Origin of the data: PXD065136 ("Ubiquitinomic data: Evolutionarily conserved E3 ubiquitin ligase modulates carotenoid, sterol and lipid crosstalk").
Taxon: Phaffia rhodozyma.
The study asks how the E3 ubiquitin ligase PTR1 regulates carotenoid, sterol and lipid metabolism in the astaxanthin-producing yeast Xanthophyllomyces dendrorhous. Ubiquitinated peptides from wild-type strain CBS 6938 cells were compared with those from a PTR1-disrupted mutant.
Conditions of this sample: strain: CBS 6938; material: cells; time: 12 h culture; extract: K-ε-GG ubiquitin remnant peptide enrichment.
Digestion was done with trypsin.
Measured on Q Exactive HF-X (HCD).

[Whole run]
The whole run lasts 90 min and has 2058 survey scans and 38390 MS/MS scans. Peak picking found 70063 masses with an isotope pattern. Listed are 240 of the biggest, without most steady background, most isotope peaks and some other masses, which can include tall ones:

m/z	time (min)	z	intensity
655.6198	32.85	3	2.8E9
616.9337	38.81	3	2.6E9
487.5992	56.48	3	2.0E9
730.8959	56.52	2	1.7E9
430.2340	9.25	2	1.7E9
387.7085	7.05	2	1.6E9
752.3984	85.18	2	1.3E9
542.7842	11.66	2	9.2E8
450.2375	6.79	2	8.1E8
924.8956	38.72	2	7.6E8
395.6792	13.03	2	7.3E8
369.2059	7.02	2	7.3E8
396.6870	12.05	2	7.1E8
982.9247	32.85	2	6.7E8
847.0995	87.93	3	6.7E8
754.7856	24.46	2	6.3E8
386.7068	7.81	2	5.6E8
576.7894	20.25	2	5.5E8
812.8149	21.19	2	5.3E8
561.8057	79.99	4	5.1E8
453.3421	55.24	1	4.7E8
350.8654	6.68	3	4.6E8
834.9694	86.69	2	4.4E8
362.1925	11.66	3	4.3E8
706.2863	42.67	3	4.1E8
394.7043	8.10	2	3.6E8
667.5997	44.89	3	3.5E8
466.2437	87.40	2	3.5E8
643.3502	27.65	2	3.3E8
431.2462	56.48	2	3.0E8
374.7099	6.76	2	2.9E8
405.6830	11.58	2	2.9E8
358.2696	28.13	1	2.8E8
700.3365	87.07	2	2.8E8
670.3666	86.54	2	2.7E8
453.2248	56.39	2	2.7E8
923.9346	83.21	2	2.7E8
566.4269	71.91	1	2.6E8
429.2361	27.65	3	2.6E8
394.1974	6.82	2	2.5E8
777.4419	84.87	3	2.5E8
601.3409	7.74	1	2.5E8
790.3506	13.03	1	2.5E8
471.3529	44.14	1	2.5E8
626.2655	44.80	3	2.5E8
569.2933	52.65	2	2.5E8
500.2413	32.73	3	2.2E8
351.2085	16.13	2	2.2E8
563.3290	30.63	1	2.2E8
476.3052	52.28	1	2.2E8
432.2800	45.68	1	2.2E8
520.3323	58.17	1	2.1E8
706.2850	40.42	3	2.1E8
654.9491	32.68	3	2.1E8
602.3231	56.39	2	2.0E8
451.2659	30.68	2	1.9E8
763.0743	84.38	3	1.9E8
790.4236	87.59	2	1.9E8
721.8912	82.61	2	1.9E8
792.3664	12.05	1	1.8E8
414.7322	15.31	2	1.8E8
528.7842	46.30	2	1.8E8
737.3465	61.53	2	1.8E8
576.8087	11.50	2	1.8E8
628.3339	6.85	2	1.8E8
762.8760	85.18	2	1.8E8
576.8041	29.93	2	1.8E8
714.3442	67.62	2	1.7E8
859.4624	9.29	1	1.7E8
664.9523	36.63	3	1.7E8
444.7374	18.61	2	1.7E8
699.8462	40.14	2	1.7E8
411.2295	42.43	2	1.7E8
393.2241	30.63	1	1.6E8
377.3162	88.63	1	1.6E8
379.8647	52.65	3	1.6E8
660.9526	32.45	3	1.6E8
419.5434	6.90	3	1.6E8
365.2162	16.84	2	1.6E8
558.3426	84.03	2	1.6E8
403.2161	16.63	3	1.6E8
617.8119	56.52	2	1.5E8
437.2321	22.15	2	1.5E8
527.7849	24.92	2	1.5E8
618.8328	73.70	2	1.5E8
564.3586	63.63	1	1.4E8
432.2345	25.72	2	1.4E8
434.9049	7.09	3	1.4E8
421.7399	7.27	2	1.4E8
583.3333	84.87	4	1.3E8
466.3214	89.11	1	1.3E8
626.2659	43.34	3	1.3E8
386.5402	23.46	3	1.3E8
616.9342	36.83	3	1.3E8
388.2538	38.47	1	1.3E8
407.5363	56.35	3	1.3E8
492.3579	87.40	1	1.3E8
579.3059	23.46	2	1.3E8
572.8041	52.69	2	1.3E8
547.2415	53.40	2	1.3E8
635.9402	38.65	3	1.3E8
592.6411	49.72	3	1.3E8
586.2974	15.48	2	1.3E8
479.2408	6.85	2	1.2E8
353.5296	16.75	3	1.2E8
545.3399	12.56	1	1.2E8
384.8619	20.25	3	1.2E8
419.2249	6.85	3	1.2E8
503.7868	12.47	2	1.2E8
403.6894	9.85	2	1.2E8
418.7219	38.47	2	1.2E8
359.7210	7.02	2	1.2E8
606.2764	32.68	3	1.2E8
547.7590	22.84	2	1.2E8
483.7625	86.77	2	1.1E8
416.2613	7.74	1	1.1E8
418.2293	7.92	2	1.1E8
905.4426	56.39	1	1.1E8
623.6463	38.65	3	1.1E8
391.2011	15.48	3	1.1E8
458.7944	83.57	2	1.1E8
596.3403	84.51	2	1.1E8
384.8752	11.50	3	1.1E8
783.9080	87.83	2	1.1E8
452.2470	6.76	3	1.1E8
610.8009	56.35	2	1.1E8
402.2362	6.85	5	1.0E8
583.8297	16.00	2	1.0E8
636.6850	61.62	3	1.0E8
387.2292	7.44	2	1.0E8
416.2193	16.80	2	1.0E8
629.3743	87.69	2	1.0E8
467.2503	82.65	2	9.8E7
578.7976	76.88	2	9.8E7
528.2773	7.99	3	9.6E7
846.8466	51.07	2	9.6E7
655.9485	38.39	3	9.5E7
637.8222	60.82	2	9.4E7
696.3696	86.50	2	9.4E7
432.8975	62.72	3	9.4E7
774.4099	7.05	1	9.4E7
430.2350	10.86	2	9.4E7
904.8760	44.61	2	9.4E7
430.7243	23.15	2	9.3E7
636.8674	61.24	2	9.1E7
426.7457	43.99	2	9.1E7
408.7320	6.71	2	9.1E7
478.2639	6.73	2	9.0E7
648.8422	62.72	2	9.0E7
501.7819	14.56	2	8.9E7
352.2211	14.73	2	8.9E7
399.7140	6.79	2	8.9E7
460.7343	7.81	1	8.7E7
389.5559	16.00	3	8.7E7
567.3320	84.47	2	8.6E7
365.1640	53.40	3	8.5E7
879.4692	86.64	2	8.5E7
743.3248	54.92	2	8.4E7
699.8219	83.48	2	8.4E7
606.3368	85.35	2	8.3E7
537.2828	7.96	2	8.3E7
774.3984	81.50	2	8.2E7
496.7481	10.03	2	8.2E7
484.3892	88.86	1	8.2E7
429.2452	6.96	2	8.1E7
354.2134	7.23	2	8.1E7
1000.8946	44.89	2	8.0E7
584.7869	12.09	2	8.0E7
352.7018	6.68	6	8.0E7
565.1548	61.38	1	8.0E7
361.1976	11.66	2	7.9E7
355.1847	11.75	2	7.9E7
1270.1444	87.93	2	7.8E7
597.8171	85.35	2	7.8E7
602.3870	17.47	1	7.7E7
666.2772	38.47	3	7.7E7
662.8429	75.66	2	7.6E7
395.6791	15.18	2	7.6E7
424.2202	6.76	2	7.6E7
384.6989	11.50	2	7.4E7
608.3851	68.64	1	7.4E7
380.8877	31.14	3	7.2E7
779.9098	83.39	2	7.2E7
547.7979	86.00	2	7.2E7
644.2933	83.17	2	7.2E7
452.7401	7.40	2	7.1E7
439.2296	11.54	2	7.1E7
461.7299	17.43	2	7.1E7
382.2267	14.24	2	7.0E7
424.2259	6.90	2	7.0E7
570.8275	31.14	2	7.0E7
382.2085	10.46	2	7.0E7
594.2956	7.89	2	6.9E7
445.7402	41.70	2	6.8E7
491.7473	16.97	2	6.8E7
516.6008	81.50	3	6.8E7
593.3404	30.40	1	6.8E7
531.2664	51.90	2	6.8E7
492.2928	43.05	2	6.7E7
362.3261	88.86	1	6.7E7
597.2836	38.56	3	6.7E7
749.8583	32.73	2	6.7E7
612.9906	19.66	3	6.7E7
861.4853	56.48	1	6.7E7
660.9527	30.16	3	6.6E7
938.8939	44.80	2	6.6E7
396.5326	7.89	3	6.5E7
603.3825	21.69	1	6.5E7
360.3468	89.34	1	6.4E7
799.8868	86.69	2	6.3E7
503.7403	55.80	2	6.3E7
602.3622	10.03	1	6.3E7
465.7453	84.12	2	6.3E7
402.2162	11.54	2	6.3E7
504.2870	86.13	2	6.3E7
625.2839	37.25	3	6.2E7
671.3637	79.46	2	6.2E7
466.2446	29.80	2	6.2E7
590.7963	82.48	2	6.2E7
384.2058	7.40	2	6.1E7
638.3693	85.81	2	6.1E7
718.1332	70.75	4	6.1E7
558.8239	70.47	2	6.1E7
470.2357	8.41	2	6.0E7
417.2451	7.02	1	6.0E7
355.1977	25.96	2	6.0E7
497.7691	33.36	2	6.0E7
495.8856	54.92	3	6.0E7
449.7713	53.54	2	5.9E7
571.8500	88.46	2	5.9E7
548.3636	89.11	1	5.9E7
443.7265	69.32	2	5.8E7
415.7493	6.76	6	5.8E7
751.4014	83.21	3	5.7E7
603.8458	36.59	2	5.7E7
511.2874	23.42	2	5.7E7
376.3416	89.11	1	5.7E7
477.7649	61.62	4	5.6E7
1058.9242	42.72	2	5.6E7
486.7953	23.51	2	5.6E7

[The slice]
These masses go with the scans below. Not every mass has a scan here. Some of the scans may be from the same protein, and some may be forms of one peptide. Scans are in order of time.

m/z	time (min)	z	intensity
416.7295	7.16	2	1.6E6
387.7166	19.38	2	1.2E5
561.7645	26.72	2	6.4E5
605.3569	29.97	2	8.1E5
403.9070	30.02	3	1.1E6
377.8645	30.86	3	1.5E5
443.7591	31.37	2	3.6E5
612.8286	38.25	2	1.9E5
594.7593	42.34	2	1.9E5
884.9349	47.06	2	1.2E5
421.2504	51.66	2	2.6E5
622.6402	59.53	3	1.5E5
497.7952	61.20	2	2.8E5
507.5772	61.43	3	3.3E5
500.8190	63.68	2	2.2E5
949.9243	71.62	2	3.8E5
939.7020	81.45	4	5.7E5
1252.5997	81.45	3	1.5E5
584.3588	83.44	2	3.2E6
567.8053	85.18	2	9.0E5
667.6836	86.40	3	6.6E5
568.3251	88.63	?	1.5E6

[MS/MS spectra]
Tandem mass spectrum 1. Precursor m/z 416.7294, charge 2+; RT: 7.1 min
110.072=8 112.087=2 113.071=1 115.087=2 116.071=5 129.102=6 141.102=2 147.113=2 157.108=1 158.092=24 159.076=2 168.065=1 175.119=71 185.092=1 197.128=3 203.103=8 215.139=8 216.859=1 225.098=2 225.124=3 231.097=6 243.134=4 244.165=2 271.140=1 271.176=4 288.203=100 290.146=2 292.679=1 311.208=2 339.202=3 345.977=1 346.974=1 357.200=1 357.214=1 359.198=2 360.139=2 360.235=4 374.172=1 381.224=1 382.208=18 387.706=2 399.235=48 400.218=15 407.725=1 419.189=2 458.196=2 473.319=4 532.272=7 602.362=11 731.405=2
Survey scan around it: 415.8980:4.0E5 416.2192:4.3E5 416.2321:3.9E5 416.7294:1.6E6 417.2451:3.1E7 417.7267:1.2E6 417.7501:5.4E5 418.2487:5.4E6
Peak annotations:
175.119 y1
360.235 y3
473.319 y4
602.362 y5
731.405 y6
231.097 b2
360.139 b3
157.108 y1-H2O
158.092 y1-NH3
292.679 y5-H2O 2+
357.200 y6-H2O 2+
203.103 a2
407.725 p-H2O 2+
112.087 immonium R-NH3
Assignment: TEEIGKR [fair]
Source protein: Cystathionine beta-lyase (A0A0F7SJU0, Phaffia rhodozyma), if the peptide is right

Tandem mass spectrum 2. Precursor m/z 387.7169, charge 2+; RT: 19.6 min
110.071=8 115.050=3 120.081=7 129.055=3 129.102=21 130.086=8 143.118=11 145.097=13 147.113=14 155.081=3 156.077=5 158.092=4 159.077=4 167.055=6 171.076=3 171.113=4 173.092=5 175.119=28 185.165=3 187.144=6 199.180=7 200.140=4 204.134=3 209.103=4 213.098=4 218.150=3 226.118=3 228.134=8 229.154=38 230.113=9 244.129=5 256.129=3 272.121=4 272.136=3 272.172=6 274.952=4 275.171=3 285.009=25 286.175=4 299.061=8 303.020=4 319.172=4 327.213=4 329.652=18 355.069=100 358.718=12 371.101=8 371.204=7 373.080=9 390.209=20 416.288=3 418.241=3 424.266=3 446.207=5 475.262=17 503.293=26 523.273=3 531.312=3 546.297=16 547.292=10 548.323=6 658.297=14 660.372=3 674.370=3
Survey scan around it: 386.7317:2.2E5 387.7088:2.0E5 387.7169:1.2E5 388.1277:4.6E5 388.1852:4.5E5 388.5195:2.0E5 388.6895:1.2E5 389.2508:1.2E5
Peak annotations:
175.119 y1
319.172 y3
418.241 y4
475.262 y5
546.297 y6
115.050 b2
228.134 b3
158.092 y1-NH3
200.140 a3
Assignment: GGLAGVSGR picked at isotope +1 [fair]
Source protein: Histone deacetylase complex, SIN3 component (A0A0F7SGC4, Phaffia rhodozyma), if the peptide is right

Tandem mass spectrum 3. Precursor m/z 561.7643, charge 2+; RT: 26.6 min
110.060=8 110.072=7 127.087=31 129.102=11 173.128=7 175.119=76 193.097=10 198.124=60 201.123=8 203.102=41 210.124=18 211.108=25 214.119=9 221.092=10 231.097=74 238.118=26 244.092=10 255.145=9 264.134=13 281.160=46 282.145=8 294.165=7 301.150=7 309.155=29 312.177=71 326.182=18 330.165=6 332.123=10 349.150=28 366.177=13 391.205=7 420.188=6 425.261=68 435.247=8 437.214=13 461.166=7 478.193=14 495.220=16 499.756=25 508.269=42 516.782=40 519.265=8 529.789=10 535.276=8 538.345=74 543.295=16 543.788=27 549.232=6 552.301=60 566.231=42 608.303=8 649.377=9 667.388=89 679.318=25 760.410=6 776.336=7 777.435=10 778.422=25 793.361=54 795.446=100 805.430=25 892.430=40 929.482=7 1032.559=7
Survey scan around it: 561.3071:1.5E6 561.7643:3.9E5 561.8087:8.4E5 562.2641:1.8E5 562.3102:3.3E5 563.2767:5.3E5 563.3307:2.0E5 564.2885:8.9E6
Peak annotations:
175.119 y1
566.231 y5
679.318 y6
793.361 y7
892.430 y8
231.097 b2
330.165 b3
776.336 y7-NH3
203.102 a2
Assignment: TEVNLSC(cam)SGR [firm]
Source protein: Histone deacetylase complex, SIN3 component (A0A0F7SGC4, Phaffia rhodozyma)

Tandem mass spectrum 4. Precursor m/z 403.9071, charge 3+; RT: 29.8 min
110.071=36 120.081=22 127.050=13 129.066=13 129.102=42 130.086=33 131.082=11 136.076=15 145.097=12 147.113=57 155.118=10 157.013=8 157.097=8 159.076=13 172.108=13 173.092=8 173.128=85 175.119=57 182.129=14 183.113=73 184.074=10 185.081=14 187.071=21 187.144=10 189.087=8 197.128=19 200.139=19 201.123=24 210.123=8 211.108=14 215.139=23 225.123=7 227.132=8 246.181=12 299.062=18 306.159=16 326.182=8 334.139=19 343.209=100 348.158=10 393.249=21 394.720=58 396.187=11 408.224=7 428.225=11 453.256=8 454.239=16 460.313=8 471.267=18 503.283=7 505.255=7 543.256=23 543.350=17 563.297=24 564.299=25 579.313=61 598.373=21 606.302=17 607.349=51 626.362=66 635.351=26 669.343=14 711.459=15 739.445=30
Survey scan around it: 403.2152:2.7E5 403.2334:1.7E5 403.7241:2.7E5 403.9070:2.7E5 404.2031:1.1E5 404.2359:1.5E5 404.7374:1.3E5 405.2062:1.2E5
Peak annotations:
175.119 y1
343.209 y3
172.108 y3 2+
471.267 y4
215.139 b2
626.362 b6
739.445 b7
326.182 y3-NH3
453.256 y4-H2O
454.239 y4-NH3
197.128 b2-H2O
187.144 a2
Assignment: TLRPSALQPAR [firm]
Source protein: DNA primase (A0A0F7SXH1, Phaffia rhodozyma)

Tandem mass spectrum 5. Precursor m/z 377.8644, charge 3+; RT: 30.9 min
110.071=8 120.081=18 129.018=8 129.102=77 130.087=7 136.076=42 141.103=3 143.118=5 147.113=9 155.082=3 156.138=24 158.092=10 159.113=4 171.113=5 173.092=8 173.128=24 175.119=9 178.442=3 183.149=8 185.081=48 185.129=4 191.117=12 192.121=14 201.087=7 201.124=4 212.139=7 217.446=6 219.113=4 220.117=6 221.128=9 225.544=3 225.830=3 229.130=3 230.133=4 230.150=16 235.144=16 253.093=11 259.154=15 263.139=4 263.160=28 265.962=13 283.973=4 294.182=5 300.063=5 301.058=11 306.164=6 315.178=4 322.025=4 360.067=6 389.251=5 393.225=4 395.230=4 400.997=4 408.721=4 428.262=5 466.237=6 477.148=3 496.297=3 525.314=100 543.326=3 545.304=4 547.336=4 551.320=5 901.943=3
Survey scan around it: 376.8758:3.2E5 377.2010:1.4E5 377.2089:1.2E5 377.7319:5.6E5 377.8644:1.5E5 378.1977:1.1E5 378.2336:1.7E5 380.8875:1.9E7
Peak annotations:
147.113 y1
294.182 y2
395.230 y3
551.320 y5
408.721 y7 2+
466.237 y8 2+
201.124 b2
129.102 y1-H2O
130.087 y1-NH3
173.128 a2
110.071 immonium H
120.081 immonium F
Assignment: SLDHQGVTFK [good]
Source protein: Histone deacetylase complex, SIN3 component (A0A0F7SGC4, Phaffia rhodozyma)

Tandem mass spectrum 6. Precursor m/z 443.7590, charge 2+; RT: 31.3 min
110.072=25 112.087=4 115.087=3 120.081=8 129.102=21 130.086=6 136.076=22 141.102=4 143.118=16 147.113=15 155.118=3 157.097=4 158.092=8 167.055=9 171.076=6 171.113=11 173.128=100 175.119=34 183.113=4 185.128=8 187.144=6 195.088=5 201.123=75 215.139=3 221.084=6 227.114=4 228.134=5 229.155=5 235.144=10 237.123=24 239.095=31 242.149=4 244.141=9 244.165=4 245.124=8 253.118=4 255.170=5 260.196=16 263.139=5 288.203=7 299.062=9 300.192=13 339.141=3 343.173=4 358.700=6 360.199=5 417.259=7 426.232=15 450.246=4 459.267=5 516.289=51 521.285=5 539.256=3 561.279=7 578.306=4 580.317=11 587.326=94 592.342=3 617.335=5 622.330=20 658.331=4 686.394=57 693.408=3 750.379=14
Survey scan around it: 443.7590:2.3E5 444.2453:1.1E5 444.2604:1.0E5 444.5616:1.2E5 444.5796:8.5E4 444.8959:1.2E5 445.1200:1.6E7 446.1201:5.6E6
Peak annotations:
175.119 y1
360.199 y3
459.267 y4
516.289 y5
587.326 y6
686.394 y7
201.123 b2
300.192 b3
158.092 y1-NH3
343.173 y3-NH3
183.113 b2-H2O
173.128 a2
129.102 int GV-CO
143.118 int VA-CO
157.097 int GV
171.113 int VA
228.134 int VAG
112.087 immonium R-NH3
Assignment: SLVAGVNAR [firm]
Source protein: Cystathionine beta-lyase (A0A0F7SJU0, Phaffia rhodozyma)

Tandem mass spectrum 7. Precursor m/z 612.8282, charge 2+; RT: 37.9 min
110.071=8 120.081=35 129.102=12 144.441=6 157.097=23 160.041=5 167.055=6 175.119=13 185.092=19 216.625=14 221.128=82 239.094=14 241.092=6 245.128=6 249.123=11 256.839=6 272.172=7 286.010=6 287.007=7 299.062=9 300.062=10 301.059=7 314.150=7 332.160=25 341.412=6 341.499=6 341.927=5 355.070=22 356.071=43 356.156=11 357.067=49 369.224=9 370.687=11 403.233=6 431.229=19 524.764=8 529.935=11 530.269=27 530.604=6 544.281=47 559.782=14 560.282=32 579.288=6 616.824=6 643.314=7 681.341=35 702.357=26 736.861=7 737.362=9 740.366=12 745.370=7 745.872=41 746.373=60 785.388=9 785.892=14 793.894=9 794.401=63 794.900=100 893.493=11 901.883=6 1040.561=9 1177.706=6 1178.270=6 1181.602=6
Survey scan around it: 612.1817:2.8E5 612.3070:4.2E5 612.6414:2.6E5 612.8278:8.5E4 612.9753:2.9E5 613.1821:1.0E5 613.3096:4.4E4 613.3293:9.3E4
Peak annotations:
175.119 y1
544.281 y5
681.341 y6
893.493 y8
1040.561 y9
185.092 b2
332.160 b3
431.229 b4
314.150 b3-H2O
157.097 a2
403.233 a4
110.071 immonium H
120.081 immonium F
Assignment: SPFVIHPGTNR [firm]
Source protein: DNA primase (A0A0F7SXH1, Phaffia rhodozyma)

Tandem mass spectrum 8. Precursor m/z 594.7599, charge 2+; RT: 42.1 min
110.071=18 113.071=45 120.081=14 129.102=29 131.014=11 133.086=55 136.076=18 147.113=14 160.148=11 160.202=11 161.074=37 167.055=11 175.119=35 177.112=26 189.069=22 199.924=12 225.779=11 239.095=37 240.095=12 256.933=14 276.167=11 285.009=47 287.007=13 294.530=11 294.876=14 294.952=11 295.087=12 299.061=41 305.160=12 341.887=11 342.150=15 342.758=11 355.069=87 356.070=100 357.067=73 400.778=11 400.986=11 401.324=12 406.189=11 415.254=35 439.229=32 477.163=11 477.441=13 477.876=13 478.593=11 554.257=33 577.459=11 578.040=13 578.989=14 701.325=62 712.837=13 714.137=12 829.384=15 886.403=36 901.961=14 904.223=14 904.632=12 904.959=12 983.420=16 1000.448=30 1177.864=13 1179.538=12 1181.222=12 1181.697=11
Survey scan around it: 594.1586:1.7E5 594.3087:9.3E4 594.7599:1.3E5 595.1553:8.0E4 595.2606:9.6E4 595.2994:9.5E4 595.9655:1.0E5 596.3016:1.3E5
Peak annotations:
175.119 y1
276.167 y2
439.229 y3
554.257 y4
701.325 y5
829.384 y6
886.403 y7
1000.448 y8
189.069 b2
406.189 y6-H2O 2+
983.420 y8-NH3
161.074 a2
120.081 immonium F
136.076 immonium Y
Assignment: GMNGQFDYTR [firm]
Source protein: Cystathionine beta-lyase (A0A0F7SJU0, Phaffia rhodozyma)

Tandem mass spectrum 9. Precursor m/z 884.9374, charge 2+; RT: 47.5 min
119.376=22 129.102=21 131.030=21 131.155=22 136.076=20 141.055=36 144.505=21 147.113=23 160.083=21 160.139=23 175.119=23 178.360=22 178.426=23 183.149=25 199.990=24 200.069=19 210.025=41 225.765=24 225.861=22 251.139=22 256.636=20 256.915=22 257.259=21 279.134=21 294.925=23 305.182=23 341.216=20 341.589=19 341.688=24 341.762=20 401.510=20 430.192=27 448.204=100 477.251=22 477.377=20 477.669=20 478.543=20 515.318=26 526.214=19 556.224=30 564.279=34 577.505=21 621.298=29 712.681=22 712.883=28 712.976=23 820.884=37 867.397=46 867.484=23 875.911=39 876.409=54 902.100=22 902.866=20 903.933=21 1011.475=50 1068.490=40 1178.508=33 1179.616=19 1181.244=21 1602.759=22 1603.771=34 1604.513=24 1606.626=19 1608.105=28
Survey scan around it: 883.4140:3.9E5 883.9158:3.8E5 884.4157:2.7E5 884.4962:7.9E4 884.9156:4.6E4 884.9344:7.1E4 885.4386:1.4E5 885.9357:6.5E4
Peak annotations: none
Assignment: unidentified

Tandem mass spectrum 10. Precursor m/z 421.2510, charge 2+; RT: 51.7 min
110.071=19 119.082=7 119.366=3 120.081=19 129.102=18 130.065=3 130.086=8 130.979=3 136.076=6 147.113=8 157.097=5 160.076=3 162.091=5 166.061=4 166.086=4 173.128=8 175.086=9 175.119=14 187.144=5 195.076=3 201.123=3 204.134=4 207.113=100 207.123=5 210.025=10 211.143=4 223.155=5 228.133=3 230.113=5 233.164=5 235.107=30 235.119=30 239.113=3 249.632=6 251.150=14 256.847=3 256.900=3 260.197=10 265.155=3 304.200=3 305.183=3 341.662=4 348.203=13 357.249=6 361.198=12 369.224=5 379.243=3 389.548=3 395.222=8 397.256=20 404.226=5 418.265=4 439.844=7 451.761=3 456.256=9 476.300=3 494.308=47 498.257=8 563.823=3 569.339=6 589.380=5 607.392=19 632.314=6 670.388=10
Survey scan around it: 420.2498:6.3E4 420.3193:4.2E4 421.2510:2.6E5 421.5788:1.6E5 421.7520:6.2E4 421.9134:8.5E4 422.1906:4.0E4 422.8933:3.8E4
Peak annotations:
147.113 y1
260.197 y2
397.256 y3
494.308 y4
607.392 y5
304.200 y5 2+
235.107 b2
129.102 y1-H2O
130.086 y1-NH3
379.243 y3-H2O
476.300 y4-H2O
369.224 y6-NH3 2+
207.113 a2
207.123 int PH-CO
211.143 int LP
223.155 int HL-CO
235.119 int PH
251.150 int HL
348.203 int LPH
110.071 immonium H
120.081 immonium F
Assignment: SFLPHLK [firm]
Source protein: Predicted hydrolase (HAD superfamily) (A0A0F7SRZ9, Phaffia rhodozyma)

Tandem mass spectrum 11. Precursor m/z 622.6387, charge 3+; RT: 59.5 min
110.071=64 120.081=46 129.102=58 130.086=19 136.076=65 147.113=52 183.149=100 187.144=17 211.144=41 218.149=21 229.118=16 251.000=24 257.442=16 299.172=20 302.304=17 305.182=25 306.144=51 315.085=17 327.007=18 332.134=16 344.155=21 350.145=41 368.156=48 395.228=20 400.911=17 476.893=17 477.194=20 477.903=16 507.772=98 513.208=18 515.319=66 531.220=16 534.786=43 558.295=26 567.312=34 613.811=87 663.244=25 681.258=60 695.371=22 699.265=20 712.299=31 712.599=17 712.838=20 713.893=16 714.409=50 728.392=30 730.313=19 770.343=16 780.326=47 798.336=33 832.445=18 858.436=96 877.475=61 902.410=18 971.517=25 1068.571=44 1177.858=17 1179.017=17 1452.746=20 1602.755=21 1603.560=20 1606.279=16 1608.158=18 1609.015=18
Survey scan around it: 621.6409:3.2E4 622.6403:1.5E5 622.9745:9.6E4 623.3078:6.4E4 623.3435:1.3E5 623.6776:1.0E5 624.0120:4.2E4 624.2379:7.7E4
Peak annotations:
147.113 y1
395.228 y3
567.312 y5
695.371 y6
858.436 y7
971.517 y8
1068.571 y9
534.786 y9 2+
699.265 b7
798.336 b8
129.102 y1-H2O
130.086 y1-NH3
681.258 b7-H2O
780.326 b8-H2O
770.343 a8
110.071 immonium H
120.081 immonium F
136.076 immonium Y
Assignment: DQHGSSSVPIYQTATFK [firm]
Source protein: Cystathionine beta-lyase (A0A0F7SJU0, Phaffia rhodozyma)

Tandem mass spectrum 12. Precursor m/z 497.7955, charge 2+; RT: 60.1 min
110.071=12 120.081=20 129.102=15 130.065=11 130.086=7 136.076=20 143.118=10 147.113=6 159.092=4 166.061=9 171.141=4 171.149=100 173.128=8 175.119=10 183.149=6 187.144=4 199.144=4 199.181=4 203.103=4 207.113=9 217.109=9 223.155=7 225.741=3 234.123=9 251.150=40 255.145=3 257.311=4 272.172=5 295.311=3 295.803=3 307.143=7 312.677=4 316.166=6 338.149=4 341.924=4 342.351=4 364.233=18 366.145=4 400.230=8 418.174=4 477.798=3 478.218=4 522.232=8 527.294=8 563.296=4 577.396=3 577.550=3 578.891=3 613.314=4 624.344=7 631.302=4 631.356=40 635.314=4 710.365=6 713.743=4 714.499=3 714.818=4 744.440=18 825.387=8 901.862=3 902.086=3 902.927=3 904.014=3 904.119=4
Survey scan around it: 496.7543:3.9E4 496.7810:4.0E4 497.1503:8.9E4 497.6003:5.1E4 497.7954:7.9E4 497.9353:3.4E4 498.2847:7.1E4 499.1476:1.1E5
Peak annotations:
175.119 y1
272.172 y2
631.356 y5
744.440 y6
251.150 b2
364.233 b3
624.344 b5
312.677 b5 2+
255.145 y2-NH3
223.155 a2
110.071 immonium H
136.076 immonium Y
Assignment: LHLPYVPR [good]
Source protein: EF-hand domain pair (A0A0F7SH49, Phaffia rhodozyma)

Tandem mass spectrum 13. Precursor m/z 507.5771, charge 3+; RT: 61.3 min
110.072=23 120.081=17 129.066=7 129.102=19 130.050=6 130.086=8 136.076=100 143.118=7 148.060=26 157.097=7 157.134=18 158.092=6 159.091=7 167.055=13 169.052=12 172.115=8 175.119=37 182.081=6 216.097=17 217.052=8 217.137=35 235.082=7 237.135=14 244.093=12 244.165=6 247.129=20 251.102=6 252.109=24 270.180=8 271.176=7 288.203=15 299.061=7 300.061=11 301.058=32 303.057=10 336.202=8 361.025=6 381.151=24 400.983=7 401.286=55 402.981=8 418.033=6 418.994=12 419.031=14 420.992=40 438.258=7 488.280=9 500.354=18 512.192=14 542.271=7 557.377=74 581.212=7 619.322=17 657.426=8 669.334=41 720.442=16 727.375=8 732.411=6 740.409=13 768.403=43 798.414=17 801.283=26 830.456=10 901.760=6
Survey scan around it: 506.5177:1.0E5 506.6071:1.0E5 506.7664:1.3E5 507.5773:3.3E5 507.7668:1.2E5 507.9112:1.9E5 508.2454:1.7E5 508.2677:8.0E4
Peak annotations:
175.119 y1
288.203 y2
401.286 y3
500.354 y4
557.377 y5
720.442 y6
252.109 b2
381.151 b3
512.192 b4
801.283 b7
158.092 y1-NH3
271.176 y2-NH3
235.082 b2-NH3
581.212 b5-H2O
129.102 int GV-CO
157.097 int GV
270.180 int GVL
110.072 immonium H
136.076 immonium Y
Assignment: NHEMSSDYGVLLR [firm]
Source protein: thioredoxin-dependent peroxiredoxin (2Prx, A0A0D4CFR1, Phaffia rhodozyma)

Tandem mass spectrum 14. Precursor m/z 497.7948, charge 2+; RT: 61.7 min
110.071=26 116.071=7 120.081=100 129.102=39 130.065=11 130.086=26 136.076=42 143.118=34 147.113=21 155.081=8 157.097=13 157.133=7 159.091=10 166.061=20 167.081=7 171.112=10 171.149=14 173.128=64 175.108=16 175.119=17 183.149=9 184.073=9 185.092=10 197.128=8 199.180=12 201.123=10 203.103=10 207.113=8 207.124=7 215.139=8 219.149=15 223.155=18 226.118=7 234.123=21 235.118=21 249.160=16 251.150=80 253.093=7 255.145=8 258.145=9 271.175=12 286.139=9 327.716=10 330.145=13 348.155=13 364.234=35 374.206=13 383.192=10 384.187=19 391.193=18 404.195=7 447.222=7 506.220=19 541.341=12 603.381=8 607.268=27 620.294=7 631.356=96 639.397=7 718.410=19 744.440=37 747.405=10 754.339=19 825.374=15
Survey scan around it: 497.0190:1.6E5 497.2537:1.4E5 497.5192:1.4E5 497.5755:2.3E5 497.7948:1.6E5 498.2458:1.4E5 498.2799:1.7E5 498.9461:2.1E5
Same precursor as scan 12, but 2 min later. The peaks in common include that scan's b2, b3, y1, y5 and y6.
Peak annotations:
175.119 y1
631.356 y5
744.440 y6
251.150 b2
364.234 b3
255.145 y2-NH3
223.155 a2
374.206 int LPY
110.071 immonium H
136.076 immonium Y
Assignment: LHLPYVPR [good]
Source protein: EF-hand domain pair (A0A0F7SH49, Phaffia rhodozyma)

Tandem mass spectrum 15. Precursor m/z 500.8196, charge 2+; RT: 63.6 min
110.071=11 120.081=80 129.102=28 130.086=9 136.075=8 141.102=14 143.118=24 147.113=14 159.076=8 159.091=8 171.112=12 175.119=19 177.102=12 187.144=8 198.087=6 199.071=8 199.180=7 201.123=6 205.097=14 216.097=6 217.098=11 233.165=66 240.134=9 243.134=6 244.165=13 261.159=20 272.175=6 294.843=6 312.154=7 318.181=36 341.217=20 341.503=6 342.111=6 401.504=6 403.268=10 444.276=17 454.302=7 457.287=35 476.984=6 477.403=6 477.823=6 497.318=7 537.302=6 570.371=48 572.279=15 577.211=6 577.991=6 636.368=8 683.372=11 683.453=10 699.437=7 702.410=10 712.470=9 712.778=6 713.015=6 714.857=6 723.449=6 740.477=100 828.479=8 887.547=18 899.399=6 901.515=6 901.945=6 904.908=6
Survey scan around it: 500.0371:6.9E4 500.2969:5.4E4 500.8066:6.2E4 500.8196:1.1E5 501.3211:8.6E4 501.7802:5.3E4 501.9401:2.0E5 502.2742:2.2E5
Peak annotations:
147.113 y1
244.165 y2
457.287 y4
570.371 y5
683.453 y6
740.477 y7
887.547 y8
444.276 y8 2+
261.159 b2
318.181 b3
129.102 y1-H2O
130.086 y1-NH3
723.449 y7-NH3
233.165 a2
143.118 int GL-CO
171.112 int GL
177.102 int FG-CO
205.097 int FG
341.217 int GLLG
120.081 immonium F
Assignment: LFGLLGRPK [firm]
Source protein: Predicted hydrolase (HAD superfamily) (A0A0F7SRZ9, Phaffia rhodozyma)

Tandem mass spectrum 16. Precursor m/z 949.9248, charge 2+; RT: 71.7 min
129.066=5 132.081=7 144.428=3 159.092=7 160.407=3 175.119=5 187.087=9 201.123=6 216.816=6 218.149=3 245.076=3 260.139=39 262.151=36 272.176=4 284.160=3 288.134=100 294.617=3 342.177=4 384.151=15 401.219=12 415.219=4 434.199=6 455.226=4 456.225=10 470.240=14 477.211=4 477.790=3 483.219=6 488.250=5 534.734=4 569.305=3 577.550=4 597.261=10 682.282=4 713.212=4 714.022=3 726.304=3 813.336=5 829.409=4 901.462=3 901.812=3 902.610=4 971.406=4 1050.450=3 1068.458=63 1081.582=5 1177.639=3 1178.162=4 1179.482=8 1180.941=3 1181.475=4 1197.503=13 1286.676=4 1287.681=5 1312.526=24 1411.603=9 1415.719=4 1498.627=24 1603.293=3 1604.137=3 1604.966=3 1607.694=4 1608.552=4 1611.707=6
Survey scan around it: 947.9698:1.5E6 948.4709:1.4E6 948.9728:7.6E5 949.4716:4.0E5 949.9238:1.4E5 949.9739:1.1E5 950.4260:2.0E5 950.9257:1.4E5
Peak annotations:
175.119 y1
262.151 y2
434.199 y4
597.261 y5
726.304 y6
813.336 y7
971.406 y9
1068.458 y10
534.734 y10 2+
1197.503 y11
1312.526 y12
1411.603 y13
1498.627 y14
1611.707 y15
288.134 b2
401.219 b3
488.250 b4
1050.450 y10-H2O
1179.482 y11-H2O
470.240 b4-H2O
569.305 b5-H2O
260.139 a2
201.123 int IS
245.076 int DE
415.219 int ISVD
159.092 immonium W
Assignment: TWISVDEPGTSEYGDSR [firm]
Source protein: Histone deacetylase complex, SIN3 component (A0A0F7SGC4, Phaffia rhodozyma)

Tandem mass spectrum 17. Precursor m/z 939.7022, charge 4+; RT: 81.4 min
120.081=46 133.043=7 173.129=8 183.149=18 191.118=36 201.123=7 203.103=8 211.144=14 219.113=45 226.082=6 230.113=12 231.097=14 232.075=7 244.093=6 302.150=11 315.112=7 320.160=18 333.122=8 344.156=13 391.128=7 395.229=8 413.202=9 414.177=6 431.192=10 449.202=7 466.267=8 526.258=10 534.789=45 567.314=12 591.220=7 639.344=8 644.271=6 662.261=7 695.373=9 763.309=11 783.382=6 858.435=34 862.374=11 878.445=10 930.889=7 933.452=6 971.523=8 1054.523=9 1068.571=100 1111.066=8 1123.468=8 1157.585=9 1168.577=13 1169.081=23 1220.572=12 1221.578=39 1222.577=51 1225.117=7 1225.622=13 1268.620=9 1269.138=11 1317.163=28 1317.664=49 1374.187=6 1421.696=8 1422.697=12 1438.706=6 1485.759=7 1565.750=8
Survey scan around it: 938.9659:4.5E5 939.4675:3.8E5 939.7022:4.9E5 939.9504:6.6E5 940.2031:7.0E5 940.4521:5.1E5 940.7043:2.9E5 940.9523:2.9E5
Relative to scan 11, this peptide measures about 1889.89 Da heavier. The peaks in common include scan 11's y3, y5, y6, y7, y8, y9 and y9 2+.
Peak annotations:
395.229 y3
466.267 y4
567.314 y5
695.373 y6
858.435 y7
971.523 y8
1068.571 y9
534.789 y9 2+
1485.759 y14
933.452 y17 2+
1054.523 y18 2+
1111.066 y19 2+
1168.577 y20 2+
1225.117 y21 2+
1317.163 y23 2+
878.445 y23 3+
1374.187 y24 2+
1438.706 y25 2+
219.113 b2
320.160 b3
449.202 b4
1123.468 b10
302.150 b3-H2O
431.192 b4-H2O
591.220 b5-H2O
662.261 b6-H2O
763.309 b7-H2O
862.374 b8-H2O
191.118 a2
173.129 int TV-CO
183.149 int PI-CO
201.123 int TV
203.103 int TE-CO
211.144 int PI
226.082 int EN-H2O
230.113 int QT
231.097 int TE
232.075 int C(cam)A
244.093 int EN
315.112 int C(cam)AT-H2O
333.122 int C(cam)AT
391.128 int TEC(cam)
413.202 int PSLD
120.081 immonium F
133.043 immonium C(cam)
1169.081 y20 2+ iso1
1225.622 y21 2+ iso1
1317.664 y23 2+ iso1
Assignment: FATEC(cam)ATVENPSLDLK(gg)DQHGSSSVPIYQTATFK [firm]
Source protein: Cystathionine beta-lyase (A0A0F7SJU0, Phaffia rhodozyma)

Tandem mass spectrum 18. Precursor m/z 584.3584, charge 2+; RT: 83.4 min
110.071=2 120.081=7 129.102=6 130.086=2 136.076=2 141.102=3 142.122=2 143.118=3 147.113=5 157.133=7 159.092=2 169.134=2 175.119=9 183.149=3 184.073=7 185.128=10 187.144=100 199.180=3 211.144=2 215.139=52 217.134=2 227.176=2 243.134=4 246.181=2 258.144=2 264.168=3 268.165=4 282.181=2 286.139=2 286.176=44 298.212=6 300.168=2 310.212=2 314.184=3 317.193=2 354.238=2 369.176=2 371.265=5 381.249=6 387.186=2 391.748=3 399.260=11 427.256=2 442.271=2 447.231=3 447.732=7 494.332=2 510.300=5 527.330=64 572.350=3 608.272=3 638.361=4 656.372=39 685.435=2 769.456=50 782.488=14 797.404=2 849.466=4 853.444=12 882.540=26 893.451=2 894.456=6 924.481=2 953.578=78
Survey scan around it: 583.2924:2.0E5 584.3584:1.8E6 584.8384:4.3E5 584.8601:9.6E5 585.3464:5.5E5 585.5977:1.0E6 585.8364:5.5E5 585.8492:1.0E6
Peak annotations:
175.119 y1
317.193 y3
527.330 y5
264.168 y5 2+
656.372 y6
769.456 y7
882.540 y8
953.578 y9
215.139 b2
286.176 b3
399.260 b4
300.168 y3-NH3
510.300 y5-NH3
638.361 y6-H2O
268.165 b3-H2O
381.249 b4-H2O
494.332 b5-H2O
187.144 a2
371.265 a4
157.133 int IA-CO
183.149 int PI-CO
185.128 int IA
199.180 int LL-CO
211.144 int PI
227.176 int LL
243.134 int LE
282.181 int PIA
298.212 int IAL
427.256 int ALLE
Assignment: TIALLEPIAAR [firm]
Source protein: Histone deacetylase complex, SIN3 component (A0A0F7SGC4, Phaffia rhodozyma)

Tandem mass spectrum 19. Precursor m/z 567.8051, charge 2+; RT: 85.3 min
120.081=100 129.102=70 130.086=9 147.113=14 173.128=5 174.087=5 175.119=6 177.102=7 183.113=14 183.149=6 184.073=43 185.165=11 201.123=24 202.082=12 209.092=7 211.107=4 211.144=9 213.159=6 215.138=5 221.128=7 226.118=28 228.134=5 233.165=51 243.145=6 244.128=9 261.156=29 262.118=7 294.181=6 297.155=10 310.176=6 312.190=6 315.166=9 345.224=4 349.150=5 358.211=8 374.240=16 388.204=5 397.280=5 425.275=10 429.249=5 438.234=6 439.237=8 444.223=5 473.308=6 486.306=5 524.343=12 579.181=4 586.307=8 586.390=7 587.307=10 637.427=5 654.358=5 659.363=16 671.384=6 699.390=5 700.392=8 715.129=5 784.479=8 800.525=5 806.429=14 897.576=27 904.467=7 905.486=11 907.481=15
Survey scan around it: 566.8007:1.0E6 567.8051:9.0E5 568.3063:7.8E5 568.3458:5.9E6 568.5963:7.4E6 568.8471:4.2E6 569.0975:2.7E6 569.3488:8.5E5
Peak annotations:
175.119 y1
345.224 y3
659.363 y5
806.429 y6
907.481 y7
228.134 b3
120.081 immonium F
Assignment: GGITFWQGLR [fair]
Source protein: EF-hand domain pair (A0A0F7SH49, Phaffia rhodozyma), if the peptide is right

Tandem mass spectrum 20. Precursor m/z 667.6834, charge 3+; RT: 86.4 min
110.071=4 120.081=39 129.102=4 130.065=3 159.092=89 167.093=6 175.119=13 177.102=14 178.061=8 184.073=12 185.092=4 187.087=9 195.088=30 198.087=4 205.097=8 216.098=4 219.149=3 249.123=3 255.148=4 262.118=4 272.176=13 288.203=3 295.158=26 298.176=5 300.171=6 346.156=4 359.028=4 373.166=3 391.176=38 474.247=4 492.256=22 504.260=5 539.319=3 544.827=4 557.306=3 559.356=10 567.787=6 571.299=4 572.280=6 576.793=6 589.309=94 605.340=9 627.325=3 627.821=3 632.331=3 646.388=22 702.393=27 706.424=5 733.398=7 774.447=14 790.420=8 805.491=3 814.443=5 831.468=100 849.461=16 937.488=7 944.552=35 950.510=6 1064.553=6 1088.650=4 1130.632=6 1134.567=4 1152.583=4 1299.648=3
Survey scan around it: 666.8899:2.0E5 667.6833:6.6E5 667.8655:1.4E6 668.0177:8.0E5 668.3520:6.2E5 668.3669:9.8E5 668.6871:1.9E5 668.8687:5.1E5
Peak annotations:
175.119 y1
589.309 y5
295.158 y5 2+
702.393 y6
849.461 y7
950.510 y8
1064.553 y9
195.088 b2
492.256 b5
605.340 b6
733.398 b7
790.420 b8
937.488 b9
1152.583 b11
576.793 b11 2+
1299.648 b12
572.280 y5-NH3
474.247 b5-H2O
1134.567 b11-H2O
567.787 b11-H2O 2+
167.093 a2
185.092 int PS
198.087 int NT-H2O
216.098 int NT
249.123 int TF
262.118 int FN
298.176 int PSL
539.319 int PSLIQ
110.071 immonium H
120.081 immonium F
Assignment: GHPSLIQGFNTFLPPGYR [firm]
Source protein: Histone deacetylase complex, SIN3 component (A0A0F7SGC4, Phaffia rhodozyma)
Probably mixed in: GFWLGQSGTLLR (2+, m/z 667.86): b2 205.097, y2 288.203, b3 391.176, b4 504.260, y5 559.356, y6 646.388, y7 774.447, y8 831.468, y9 944.552, y10 1130.632

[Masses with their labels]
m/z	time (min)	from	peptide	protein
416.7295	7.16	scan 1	TEEIGKR (uncertain)	Cystathionine beta-lyase (A0A0F7SJU0), if the peptide is right
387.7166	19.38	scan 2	GGLAGVSGR picked at isotope +1 (uncertain)	Histone deacetylase complex, SIN3 component (A0A0F7SGC4), if the peptide is right
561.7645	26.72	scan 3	TEVNLSC(cam)SGR	Histone deacetylase complex, SIN3 component (A0A0F7SGC4)
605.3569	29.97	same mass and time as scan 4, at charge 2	TLRPSALQPAR	DNA primase (A0A0F7SXH1)
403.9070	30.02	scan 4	TLRPSALQPAR	DNA primase (A0A0F7SXH1)
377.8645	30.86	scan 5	SLDHQGVTFK	Histone deacetylase complex, SIN3 component (A0A0F7SGC4)
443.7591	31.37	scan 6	SLVAGVNAR	Cystathionine beta-lyase (A0A0F7SJU0)
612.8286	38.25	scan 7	SPFVIHPGTNR	DNA primase (A0A0F7SXH1)
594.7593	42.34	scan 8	GMNGQFDYTR	Cystathionine beta-lyase (A0A0F7SJU0)
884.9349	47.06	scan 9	not assigned	-
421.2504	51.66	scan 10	SFLPHLK	Predicted hydrolase (HAD superfamily) (A0A0F7SRZ9)
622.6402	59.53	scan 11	DQHGSSSVPIYQTATFK	Cystathionine beta-lyase (A0A0F7SJU0)
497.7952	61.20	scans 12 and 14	LHLPYVPR	EF-hand domain pair (A0A0F7SH49)
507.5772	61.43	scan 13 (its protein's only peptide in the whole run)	NHEMSSDYGVLLR	2Prx (rests on one peptide)
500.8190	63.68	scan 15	LFGLLGRPK	Predicted hydrolase (HAD superfamily) (A0A0F7SRZ9)
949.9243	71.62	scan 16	TWISVDEPGTSEYGDSR	Histone deacetylase complex, SIN3 component (A0A0F7SGC4)
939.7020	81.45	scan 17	FATEC(cam)ATVENPSLDLK(gg)DQHGSSSVPIYQTATFK	Cystathionine beta-lyase (A0A0F7SJU0)
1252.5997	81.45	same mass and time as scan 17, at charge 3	FATEC(cam)ATVENPSLDLK(gg)DQHGSSSVPIYQTATFK	Cystathionine beta-lyase (A0A0F7SJU0)
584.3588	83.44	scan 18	TIALLEPIAAR	Histone deacetylase complex, SIN3 component (A0A0F7SGC4)
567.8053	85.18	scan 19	GGITFWQGLR (uncertain)	EF-hand domain pair (A0A0F7SH49), if the peptide is right
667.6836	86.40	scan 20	GHPSLIQGFNTFLPPGYR	Histone deacetylase complex, SIN3 component (A0A0F7SGC4)
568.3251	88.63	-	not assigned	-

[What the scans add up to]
- Scans 3, 5, 16, 18 and 20: 5 peptides of Histone deacetylase complex, SIN3 component (A0A0F7SGC4, Phaffia rhodozyma). These scans cover residues 186-203, 708-717, 775-785, 875-884 and 1208-1224 of its 1602 residues. Scan 2 may belong here too.
- Scans 4 and 7: 2 peptides of DNA primase (A0A0F7SXH1, Phaffia rhodozyma). These scans cover residues 92-102 and 333-343 of its 441 residues.
- Scans 6, 8, 11 and 17: 4 peptides of Cystathionine beta-lyase (A0A0F7SJU0, Phaffia rhodozyma). These scans cover residues 31-73 and 736-744 of its 905 residues. Scan 1 may belong here too.
- Scans 10 and 15: 2 peptides of Predicted hydrolase (HAD superfamily) (A0A0F7SRZ9, Phaffia rhodozyma). These scans cover residues 30-45 of its 425 residues.